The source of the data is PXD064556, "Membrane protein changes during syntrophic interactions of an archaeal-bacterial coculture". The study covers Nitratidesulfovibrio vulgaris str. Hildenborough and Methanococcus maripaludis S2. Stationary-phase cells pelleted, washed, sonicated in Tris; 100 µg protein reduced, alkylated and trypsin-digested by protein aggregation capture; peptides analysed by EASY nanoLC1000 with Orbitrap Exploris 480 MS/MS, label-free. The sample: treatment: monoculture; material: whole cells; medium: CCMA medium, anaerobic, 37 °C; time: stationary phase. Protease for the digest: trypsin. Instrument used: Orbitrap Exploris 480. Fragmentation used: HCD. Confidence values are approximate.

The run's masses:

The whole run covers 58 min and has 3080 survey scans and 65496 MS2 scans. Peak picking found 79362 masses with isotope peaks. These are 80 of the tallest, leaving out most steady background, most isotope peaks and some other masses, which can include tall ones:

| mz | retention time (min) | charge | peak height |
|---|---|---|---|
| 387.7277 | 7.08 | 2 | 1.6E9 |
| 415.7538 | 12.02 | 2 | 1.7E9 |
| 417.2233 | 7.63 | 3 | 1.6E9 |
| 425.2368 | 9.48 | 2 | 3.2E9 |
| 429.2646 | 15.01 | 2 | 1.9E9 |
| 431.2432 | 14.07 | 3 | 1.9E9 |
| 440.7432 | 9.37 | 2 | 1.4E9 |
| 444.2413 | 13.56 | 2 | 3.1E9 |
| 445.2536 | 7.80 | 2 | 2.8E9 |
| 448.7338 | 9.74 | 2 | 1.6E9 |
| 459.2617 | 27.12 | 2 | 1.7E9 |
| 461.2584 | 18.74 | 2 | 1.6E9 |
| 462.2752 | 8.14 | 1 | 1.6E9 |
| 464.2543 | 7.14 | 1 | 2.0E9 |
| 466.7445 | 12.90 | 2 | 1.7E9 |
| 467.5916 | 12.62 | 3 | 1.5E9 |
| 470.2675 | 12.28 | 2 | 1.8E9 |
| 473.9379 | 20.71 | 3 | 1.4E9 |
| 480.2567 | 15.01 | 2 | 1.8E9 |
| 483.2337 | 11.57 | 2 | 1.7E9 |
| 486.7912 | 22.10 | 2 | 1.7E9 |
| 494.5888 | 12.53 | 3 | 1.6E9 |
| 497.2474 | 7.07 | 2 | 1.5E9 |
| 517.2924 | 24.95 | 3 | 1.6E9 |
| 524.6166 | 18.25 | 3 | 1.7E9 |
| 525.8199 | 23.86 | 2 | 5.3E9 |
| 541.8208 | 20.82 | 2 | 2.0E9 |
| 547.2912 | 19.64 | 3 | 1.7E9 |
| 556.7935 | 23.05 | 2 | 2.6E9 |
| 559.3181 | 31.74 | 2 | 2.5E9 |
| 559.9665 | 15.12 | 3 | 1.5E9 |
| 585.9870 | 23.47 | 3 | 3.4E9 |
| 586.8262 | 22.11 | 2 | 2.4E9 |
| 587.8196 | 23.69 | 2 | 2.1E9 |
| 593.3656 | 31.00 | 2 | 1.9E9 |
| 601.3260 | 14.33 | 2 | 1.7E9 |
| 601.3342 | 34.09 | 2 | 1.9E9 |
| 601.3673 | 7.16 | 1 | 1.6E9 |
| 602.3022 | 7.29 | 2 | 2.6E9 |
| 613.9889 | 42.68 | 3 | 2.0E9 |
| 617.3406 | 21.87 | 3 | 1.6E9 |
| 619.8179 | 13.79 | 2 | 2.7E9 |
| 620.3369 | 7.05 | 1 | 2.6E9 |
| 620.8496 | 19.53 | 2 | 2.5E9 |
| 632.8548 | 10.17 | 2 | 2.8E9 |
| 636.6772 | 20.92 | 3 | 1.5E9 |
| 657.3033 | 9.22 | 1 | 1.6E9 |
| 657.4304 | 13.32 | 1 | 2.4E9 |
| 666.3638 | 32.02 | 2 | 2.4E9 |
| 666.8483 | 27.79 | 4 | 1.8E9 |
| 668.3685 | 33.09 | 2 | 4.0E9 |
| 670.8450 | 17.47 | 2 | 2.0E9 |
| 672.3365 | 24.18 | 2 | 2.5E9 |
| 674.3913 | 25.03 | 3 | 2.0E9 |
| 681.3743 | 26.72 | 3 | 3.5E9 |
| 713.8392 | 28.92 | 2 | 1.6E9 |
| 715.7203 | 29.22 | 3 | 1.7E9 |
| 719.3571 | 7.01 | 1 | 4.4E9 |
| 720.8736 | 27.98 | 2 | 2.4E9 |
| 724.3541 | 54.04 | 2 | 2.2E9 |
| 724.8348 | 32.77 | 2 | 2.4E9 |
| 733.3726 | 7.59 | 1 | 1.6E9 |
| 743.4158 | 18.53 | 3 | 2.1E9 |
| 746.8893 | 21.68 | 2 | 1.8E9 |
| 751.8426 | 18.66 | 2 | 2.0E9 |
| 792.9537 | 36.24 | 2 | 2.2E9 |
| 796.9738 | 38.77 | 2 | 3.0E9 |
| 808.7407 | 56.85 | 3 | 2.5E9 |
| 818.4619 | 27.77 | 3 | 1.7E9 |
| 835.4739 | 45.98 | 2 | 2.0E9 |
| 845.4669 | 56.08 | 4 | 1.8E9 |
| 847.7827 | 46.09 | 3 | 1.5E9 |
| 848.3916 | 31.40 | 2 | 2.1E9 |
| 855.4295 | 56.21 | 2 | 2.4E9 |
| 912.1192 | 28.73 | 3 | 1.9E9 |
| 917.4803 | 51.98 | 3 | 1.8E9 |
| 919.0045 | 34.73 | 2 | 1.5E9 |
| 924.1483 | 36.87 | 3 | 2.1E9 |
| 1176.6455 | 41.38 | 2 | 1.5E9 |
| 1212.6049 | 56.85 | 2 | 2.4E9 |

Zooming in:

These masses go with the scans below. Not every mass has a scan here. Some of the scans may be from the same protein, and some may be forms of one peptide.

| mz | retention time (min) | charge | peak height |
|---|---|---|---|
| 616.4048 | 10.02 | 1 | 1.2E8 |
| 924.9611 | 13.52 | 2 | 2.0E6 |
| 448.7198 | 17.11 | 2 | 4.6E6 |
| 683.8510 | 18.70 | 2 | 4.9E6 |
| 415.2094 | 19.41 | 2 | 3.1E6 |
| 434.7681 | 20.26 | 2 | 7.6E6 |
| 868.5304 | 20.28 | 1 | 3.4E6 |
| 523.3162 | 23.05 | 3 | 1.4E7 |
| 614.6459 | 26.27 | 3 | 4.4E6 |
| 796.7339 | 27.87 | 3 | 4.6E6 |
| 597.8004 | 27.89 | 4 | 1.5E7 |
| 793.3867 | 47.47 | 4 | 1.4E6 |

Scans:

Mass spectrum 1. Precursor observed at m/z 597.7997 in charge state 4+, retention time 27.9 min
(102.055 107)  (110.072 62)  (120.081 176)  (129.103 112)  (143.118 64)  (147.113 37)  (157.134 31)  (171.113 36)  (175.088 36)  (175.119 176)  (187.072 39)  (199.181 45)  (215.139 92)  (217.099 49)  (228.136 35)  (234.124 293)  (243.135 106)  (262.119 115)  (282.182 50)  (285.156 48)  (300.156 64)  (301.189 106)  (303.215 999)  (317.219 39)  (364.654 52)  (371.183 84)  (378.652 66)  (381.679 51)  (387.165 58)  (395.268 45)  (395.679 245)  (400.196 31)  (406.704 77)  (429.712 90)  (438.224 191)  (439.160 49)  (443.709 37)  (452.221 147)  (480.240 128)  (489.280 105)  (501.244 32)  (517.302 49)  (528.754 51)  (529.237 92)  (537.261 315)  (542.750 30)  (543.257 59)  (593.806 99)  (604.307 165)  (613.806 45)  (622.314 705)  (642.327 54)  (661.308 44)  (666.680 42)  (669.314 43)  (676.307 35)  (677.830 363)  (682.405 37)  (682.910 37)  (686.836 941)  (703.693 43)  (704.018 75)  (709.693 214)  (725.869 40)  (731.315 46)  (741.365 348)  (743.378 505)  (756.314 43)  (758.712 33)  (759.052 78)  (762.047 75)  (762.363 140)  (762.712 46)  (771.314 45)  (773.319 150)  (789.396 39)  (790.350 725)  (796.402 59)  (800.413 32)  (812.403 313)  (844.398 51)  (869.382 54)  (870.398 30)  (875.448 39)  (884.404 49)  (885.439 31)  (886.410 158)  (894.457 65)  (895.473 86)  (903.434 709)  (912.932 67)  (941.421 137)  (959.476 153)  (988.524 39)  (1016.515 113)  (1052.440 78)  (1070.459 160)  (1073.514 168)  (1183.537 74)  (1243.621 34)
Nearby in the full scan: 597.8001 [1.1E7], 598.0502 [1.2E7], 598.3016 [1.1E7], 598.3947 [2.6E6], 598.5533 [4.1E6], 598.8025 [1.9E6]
Marked peaks:
- 102.055: imm(E)
- 110.072: imm(H)
- 120.081: imm(F)
- 143.118: internal-GI-CO
- 171.113: internal-GI
- 175.119: y1
- 187.072: internal-EG
- 215.139: internal-EL-CO
- 228.136: internal-IN
- 234.124: a2
- 243.135: internal-EL
- 262.119: b2
- 285.156: internal-GIN
- 300.156: internal-IEG
- 303.215: y2
- 371.183: y6^2+
- 387.165: b6-NH3^2+
- 395.679: b6^2+
- 400.196: internal-ERN
- 406.704: y7^2+
- 439.160: internal-HDAD
- 443.709: b7-NH3^2+
- 452.221: b7^2+
- 480.240: y8^2+
- 489.280: y4
- 528.754: y9-NH3^2+
- 529.237: internal-ERNE
- 537.261: y9^2+
- 593.806: y10^2+
- 604.307: y5
- 613.806: y11-NH3^2+
- 622.314: y11^2+
- 661.308: b5
- 666.680: y17^3+
- 677.830: y12-H2O^2+
- 686.836: y12^2+
- 709.693: y18^3+
- 741.365: y6
- 743.378: y13^2+
- 758.712: y19^3+
- 759.052: y19^3+ M+1
- 773.319: b6-NH3
- 790.350: b6
- 812.403: y7
- 886.410: b7-NH3
- 903.434: b7
- 959.476: y8
- 988.524: a8
- 1016.515: b8
- 1073.514: y9
- 1243.621: y11
Best hit: NFERNELIEGINFAHDADKR (99%)

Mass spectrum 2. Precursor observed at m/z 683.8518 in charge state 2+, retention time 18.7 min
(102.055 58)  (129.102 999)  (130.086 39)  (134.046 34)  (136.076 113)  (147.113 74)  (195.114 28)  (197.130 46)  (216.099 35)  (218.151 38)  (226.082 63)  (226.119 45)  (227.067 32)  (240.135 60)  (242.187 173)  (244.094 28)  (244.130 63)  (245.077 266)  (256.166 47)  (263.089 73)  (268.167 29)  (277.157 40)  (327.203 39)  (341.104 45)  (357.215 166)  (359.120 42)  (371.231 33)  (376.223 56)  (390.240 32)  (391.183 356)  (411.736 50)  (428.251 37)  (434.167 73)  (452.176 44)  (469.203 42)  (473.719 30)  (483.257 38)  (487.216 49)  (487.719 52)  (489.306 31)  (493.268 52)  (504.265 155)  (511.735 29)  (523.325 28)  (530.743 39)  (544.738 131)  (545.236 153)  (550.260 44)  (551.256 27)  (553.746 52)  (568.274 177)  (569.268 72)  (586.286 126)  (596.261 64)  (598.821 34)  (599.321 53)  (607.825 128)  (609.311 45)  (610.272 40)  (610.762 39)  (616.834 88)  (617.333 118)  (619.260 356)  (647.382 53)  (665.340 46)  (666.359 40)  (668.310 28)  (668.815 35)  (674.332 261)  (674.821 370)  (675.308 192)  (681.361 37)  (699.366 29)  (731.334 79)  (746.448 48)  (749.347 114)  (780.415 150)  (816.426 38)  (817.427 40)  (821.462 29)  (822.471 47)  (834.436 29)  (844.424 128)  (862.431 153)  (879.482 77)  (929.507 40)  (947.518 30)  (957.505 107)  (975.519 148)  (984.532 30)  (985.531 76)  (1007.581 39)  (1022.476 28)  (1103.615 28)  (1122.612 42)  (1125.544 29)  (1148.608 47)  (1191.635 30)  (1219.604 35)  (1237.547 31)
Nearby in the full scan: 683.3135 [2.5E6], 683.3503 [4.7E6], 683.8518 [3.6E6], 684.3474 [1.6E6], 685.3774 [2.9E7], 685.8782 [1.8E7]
Marked peaks:
- 102.055: a1
- 134.046: y1
- 136.076: imm(Y)
- 216.099: a2
- 226.082: b2-H2O
- 227.067: b2-NH3
- 244.094: b2
- 245.077: y2-H2O
- 263.089: y2
- 359.120: b3
- 371.231: internal-LKE
- 376.223: internal-VYI
- 390.240: internal-YIL
- 391.183: y3
- 469.203: b4-H2O
- 487.216: b4
- 489.306: internal-VYIL
- 504.265: y4
- 568.274: b5-H2O
- 586.286: b5
- 607.825: b10-H2O^2+
- 616.834: b10^2+
- 617.333: b10^2+ M+1
- 731.334: b6-H2O
- 749.347: b6
- 780.415: y6
- 834.436: a7
- 844.424: b7-H2O
- 862.431: b7
- 879.482: y7
- 947.518: a8
- 957.505: b8-H2O
- 975.519: b8
- 1007.581: y8
- 1103.615: b9
- 1122.612: y9
Best hit: ENDKVYILKED selected as M+1 (99%)

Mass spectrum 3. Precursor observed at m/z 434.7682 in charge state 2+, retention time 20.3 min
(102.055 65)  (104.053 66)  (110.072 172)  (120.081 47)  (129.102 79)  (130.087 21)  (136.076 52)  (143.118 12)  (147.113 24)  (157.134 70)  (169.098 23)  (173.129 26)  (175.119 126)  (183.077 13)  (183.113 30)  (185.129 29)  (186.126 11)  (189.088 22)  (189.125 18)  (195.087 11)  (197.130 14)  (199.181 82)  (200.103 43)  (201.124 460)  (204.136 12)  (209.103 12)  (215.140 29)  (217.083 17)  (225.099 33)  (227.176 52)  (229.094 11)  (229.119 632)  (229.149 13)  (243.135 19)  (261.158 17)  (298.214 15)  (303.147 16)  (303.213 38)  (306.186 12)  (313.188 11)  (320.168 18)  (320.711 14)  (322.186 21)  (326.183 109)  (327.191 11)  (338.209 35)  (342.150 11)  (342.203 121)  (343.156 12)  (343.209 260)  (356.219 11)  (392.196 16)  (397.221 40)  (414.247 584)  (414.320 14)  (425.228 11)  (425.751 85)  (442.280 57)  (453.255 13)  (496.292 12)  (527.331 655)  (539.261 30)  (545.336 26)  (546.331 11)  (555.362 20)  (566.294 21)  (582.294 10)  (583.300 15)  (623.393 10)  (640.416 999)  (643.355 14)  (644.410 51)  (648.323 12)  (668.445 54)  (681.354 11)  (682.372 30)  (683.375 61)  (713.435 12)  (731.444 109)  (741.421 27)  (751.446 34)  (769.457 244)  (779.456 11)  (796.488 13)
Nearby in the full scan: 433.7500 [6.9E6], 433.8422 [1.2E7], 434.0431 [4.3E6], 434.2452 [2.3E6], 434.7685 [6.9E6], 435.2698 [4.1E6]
Marked peaks:
- 102.055: imm(E)
- 157.134: internal-LA-CO
- 169.098: internal-AP
- 175.119: y1
- 185.129: internal-LA
- 199.181: internal-LL-CO
- 201.124: a2
- 215.140: internal-EL-CO
- 227.176: internal-LL
- 229.119: b2
- 243.135: internal-EL
- 298.214: internal-LLA
- 320.711: y6^2+
- 326.183: y3-NH3
- 338.209: internal-ELL-H2O
- 342.203: b3
- 343.209: y3
- 356.219: internal-ELL
- 397.221: y4-NH3
- 414.247: y4
- 527.331: y5
- 623.393: y6-NH3
- 640.416: y6
- 751.446: y7-H2O
- 769.457: y7
Best hit: VELLAPAR (99%)

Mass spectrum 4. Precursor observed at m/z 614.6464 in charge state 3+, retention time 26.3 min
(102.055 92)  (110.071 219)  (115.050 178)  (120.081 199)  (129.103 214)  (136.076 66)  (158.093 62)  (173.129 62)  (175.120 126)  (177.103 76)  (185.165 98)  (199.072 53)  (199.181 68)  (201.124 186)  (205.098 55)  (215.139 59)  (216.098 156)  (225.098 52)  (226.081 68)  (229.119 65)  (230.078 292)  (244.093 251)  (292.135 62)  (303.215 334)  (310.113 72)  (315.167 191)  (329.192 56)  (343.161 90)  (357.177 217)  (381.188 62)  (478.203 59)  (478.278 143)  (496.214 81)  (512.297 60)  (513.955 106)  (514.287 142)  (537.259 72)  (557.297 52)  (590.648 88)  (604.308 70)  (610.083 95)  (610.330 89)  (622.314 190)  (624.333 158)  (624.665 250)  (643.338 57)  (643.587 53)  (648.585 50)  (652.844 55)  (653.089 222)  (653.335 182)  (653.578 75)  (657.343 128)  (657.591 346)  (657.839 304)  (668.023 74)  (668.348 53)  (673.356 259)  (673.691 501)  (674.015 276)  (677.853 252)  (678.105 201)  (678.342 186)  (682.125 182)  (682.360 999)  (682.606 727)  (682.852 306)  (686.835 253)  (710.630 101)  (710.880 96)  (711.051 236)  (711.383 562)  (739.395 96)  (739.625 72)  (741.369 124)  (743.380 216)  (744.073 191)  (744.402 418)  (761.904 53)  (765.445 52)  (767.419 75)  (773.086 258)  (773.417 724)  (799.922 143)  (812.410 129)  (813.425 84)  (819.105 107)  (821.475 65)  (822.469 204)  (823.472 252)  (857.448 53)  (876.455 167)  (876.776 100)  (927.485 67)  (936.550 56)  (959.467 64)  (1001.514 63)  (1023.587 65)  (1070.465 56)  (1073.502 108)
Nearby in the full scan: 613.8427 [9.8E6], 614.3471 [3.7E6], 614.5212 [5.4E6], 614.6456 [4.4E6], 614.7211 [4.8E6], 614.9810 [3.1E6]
Against scan 1, this peptide measures about 546.25 Da lighter. The peaks in common include that scan's y6, y7, y8, y9, y9^2+, y11^2+, y12^2+ and y13^2+. Shifted by that mass: that scan's b6 to 244.093 (b2 here), b7 to 357.177 (b3 here).
Marked peaks:
- 102.055: imm(E)
- 110.071: imm(H)
- 120.081: imm(F)
- 158.093: y1-NH3
- 175.120: y1
- 216.098: a2
- 226.081: b2-H2O
- 244.093: b2
- 303.215: y2
- 357.177: b3
- 537.259: y9^2+
- 604.308: y5
- 622.314: y11^2+
- 686.835: y12^2+
- 741.369: y6
- 743.380: y13^2+
- 799.922: y14^2+
- 812.410: y7
- 959.467: y8
- 1073.502: y9
Best hit: NELIEGINFAHDADKR (99%)

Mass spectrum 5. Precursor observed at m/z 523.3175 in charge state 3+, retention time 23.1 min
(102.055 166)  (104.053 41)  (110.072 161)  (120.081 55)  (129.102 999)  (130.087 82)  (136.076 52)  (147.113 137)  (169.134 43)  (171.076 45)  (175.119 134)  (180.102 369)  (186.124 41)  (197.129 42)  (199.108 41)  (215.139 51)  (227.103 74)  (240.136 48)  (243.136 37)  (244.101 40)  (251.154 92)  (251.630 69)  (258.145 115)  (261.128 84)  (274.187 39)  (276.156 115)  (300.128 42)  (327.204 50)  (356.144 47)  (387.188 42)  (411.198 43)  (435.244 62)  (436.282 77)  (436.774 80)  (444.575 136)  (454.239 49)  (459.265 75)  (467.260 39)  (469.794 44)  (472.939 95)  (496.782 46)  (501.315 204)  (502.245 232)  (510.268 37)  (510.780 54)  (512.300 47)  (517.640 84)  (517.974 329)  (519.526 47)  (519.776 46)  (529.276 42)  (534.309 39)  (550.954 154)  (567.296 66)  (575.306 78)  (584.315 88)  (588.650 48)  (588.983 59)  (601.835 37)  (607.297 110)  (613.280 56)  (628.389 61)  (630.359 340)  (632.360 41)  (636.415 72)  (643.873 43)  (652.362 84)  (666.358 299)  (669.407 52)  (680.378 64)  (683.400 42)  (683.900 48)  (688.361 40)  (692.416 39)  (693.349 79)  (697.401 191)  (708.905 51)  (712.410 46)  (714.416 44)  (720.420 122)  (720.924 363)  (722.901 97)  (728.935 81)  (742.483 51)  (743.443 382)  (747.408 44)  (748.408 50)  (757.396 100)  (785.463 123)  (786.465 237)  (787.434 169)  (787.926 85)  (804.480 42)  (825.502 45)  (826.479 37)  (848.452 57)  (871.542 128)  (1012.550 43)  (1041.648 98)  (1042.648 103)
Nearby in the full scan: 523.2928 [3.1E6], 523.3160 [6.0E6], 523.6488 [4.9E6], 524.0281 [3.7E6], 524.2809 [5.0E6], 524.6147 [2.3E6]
Marked peaks:
- 102.055: imm(E)
- 175.119: y1
- 186.124: b2
- 274.187: y2
- 327.204: internal-NLV
- 411.198: b4-NH3
- 469.794: b9^2+
- 501.315: y4
- 510.268: b5-NH3
- 517.640: precursor-NH3^3+
- 534.309: b10^2+
- 567.296: b6-NH3
- 584.315: b6
- 630.359: y5
- 669.407: a7
- 680.378: b7-NH3
- 683.400: y12-NH3^2+
- 683.900: y12-NH3^2+ M+1
- 697.401: b7
- 720.420: y13^2+
- 743.443: y6
- 825.502: b8
- 871.542: y7
- 1041.648: y9
- 1042.648: y9 M+1
Best hit: KGQNVGIKLENLVR (99%)

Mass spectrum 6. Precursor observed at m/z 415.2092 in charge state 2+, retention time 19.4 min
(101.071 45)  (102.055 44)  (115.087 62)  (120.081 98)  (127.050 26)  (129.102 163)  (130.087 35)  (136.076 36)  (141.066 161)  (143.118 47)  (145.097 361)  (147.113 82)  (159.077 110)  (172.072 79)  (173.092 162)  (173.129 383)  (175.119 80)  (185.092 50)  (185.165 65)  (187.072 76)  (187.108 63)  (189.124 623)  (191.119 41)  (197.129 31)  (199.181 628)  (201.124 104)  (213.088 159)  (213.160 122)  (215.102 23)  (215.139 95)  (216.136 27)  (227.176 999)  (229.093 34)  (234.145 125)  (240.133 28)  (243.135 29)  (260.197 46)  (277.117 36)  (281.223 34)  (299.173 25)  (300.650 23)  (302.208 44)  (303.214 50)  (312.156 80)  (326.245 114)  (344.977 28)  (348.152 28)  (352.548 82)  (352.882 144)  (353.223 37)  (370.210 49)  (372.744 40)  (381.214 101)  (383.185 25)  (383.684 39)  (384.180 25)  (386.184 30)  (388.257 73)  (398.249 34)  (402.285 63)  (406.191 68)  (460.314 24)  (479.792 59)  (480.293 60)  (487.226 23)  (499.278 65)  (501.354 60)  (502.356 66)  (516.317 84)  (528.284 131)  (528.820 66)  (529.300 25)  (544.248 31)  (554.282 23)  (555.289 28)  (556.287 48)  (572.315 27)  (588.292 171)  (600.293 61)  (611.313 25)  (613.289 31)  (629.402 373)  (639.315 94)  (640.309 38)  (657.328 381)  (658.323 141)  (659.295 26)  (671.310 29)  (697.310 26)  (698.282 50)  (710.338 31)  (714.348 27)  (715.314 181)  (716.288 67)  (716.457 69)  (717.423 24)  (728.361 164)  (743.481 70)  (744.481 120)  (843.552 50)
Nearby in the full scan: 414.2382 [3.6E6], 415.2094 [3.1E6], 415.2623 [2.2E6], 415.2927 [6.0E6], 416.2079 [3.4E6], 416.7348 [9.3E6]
Marked peaks:
- 102.055: imm(E)
- 120.081: imm(F)
- 129.102: y1-H2O
- 130.087: y1-NH3
- 145.097: a2
- 147.113: y1
- 173.092: b2
- 216.136: y2-H2O
- 234.145: y2
- 381.214: y3
- 528.284: y4
- 639.315: y5-H2O
- 657.328: y5
- 728.361: y6
Best hit: TAEFFSK (99%)

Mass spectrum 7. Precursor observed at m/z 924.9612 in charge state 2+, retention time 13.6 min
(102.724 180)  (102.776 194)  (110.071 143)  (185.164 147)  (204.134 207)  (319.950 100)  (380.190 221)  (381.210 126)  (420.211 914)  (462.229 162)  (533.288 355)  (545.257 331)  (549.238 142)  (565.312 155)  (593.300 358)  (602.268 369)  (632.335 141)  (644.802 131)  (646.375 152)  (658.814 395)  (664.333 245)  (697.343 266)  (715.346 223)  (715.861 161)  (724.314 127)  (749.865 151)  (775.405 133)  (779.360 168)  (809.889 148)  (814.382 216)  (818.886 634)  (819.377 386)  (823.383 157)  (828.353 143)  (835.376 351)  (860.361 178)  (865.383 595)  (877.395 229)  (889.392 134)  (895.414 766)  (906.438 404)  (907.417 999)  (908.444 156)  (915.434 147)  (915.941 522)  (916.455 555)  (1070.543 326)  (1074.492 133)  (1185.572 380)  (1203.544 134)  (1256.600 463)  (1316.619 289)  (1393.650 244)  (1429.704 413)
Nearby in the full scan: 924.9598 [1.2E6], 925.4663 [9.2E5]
Marked peaks:
- 110.071: imm(H)
- 185.164: a2
- 204.134: y2
- 380.190: internal-HEL
- 420.211: y4
- 533.288: y5
- 593.300: b5
- 602.268: b11^2+
- 646.375: y6
- 658.814: b12^2+
- 664.333: b6
- 697.343: y13^2+
- 715.346: b13^2+
- 749.865: b14-H2O^2+
- 775.405: y7
- 779.360: b7
- 809.889: y15-H2O^2+
- 814.382: b15-H2O^2+
- 818.886: y15^2+
- 819.377: b8-NH3
- 823.383: b15^2+
- 915.941: precursor-H2O^2+
- 916.455: precursor-NH3^2+
- 1070.543: y10
- 1074.492: b10
- 1185.572: y11
- 1203.544: b11
- 1256.600: y12
- 1316.619: b12
- 1393.650: y13
- 1429.704: b13
Best hit: LVNEHADGTHELISEGK (99%)

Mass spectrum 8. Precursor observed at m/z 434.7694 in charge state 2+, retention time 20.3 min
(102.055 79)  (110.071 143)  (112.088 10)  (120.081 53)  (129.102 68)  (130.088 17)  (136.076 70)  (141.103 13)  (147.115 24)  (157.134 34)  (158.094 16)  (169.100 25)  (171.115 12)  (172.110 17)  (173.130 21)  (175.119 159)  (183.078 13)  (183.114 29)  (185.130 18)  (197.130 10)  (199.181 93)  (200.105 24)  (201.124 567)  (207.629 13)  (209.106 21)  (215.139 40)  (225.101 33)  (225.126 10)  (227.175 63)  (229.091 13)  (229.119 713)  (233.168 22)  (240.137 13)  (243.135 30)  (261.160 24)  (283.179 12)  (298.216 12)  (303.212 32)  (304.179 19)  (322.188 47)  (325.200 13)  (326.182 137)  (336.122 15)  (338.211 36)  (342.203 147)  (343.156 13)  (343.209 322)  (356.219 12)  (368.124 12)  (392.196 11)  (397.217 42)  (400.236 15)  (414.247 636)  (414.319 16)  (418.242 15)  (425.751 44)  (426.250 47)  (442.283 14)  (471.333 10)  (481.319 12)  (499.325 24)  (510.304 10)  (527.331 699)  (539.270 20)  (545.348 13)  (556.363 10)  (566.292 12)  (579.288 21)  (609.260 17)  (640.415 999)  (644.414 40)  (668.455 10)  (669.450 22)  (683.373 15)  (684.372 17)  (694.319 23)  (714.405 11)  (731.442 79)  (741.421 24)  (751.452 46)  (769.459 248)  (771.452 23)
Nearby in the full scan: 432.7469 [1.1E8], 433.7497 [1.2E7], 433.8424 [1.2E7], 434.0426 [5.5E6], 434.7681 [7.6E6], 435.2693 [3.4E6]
Same precursor as scan 3 and at about the same time. Recurring here: that scan's b2, b3, y1, y3, y4, y5, y6 and y7.
Marked peaks:
- 102.055: imm(E)
- 112.088: imm(R-NH3)
- 157.134: internal-LA-CO
- 158.094: y1-NH3
- 175.119: y1
- 185.130: internal-LA
- 199.181: internal-LL-CO
- 201.124: a2
- 207.629: y4^2+
- 215.139: internal-EL-CO
- 225.126: internal-EL-H2O
- 227.175: internal-LL
- 229.119: b2
- 240.137: internal-APA
- 243.135: internal-EL
- 298.216: internal-LLA
- 325.200: y3-H2O
- 326.182: y3-NH3
- 338.211: internal-ELL-H2O
- 342.203: b3
- 343.209: y3
- 356.219: internal-ELL
- 397.217: y4-NH3
- 414.247: y4
- 426.250: precursor-NH3^2+
- 510.304: y5-NH3
- 527.331: y5
- 640.415: y6
- 751.452: y7-H2O
- 769.459: y7
Best hit: VELLAPAR (99%)

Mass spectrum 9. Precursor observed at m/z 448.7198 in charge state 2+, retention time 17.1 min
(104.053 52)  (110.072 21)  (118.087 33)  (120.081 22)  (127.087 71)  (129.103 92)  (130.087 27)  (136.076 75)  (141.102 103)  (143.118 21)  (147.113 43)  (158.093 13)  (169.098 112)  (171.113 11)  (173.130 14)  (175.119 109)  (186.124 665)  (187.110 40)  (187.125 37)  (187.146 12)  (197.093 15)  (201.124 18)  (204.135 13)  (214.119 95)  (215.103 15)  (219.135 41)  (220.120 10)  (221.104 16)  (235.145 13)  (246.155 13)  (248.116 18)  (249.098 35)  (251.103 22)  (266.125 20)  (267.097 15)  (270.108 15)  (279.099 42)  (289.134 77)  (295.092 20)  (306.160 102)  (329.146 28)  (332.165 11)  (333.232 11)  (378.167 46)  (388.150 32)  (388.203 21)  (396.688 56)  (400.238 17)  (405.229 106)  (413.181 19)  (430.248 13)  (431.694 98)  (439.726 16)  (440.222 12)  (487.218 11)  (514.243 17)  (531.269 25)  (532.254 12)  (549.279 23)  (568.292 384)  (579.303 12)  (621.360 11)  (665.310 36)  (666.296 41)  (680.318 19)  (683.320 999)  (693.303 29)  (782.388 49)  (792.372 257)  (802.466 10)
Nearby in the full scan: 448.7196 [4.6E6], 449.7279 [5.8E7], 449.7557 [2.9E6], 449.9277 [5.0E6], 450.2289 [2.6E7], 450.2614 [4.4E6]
Marked peaks:
- 104.053: imm(M)
- 136.076: imm(Y)
- 158.093: y1-NH3
- 175.119: y1
- 186.124: a2
- 187.110: internal-VD-CO
- 197.093: b2-NH3
- 214.119: b2
- 215.103: internal-VD
- 251.103: internal-DY-CO
- 279.099: internal-DY
- 289.134: y2-NH3
- 306.160: y2
- 329.146: b3
- 378.167: internal-VDY
- 388.203: y3-NH3
- 405.229: y3
- 568.292: y4
- 665.310: y5-H2O
- 666.296: y5-NH3
- 683.320: y5
- 782.388: y6
Best hit: NVDYVMR (99%)

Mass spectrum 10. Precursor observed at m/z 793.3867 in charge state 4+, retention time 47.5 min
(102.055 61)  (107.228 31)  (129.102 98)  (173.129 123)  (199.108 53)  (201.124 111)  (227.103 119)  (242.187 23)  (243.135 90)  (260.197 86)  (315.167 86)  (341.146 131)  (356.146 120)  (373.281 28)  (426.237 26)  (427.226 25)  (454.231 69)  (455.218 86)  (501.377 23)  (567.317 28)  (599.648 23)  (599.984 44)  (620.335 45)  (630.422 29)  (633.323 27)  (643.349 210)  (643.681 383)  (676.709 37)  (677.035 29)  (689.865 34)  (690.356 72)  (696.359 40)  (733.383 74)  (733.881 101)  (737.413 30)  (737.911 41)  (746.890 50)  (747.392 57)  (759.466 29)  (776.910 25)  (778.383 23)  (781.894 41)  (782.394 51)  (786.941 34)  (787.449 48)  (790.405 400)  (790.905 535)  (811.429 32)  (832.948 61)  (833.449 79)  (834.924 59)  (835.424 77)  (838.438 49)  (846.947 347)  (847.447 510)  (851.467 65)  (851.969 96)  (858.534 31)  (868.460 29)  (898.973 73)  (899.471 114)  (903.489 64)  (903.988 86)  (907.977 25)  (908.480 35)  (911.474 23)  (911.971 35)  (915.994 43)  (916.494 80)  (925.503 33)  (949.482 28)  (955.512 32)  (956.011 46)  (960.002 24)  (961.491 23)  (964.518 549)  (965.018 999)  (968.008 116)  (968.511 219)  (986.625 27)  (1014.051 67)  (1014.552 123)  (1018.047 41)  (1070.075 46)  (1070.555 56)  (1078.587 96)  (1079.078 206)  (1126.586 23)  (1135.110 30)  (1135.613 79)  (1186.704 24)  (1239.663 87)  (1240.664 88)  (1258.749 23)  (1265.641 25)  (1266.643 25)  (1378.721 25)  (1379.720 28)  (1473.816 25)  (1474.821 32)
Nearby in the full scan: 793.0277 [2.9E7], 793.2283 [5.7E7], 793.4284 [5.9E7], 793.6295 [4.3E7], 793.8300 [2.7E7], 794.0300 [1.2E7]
Marked peaks: -
Best hit: no confident match

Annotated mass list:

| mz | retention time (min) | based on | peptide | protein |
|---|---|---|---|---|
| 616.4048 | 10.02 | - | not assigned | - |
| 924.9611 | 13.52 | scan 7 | LVNEHADGTHELISEGK | Peptidase U32 (Q6LZG9) |
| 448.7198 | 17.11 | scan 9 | NVDYVMR | Peptidase U32 (Q6LZG9) |
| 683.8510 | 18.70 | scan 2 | ENDKVYILKED selected as M+1 | Peptidase U32 (Q6LZG9) |
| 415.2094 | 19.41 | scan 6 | TAEFFSK | Peptidase U32 (Q6LZG9) |
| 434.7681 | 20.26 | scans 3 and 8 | VELLAPAR | Peptidase U32 (Q6LZG9) |
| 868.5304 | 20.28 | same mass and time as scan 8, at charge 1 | VELLAPAR | Peptidase U32 (Q6LZG9) |
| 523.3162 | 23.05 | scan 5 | KGQNVGIKLENLVR | Peptidase U32 (Q6LZG9) |
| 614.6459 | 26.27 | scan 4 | NELIEGINFAHDADKR | Peptidase U32 (Q6LZG9) |
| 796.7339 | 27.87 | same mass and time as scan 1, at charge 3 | NFERNELIEGINFAHDADKR | Peptidase U32 (Q6LZG9) |
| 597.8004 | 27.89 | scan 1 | NFERNELIEGINFAHDADKR | Peptidase U32 (Q6LZG9) |
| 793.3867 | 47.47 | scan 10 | not assigned | - |

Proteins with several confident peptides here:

- Scans 1, 2, 3, 4, 5, 6, 7, 8 and 9: 8 peptides of Peptidase U32 (MMP0659, Q6LZG9). These scans cover residues 2-9, 40-59, 122-128, 202-218, 250-256 and 379-403 of its 403 residues.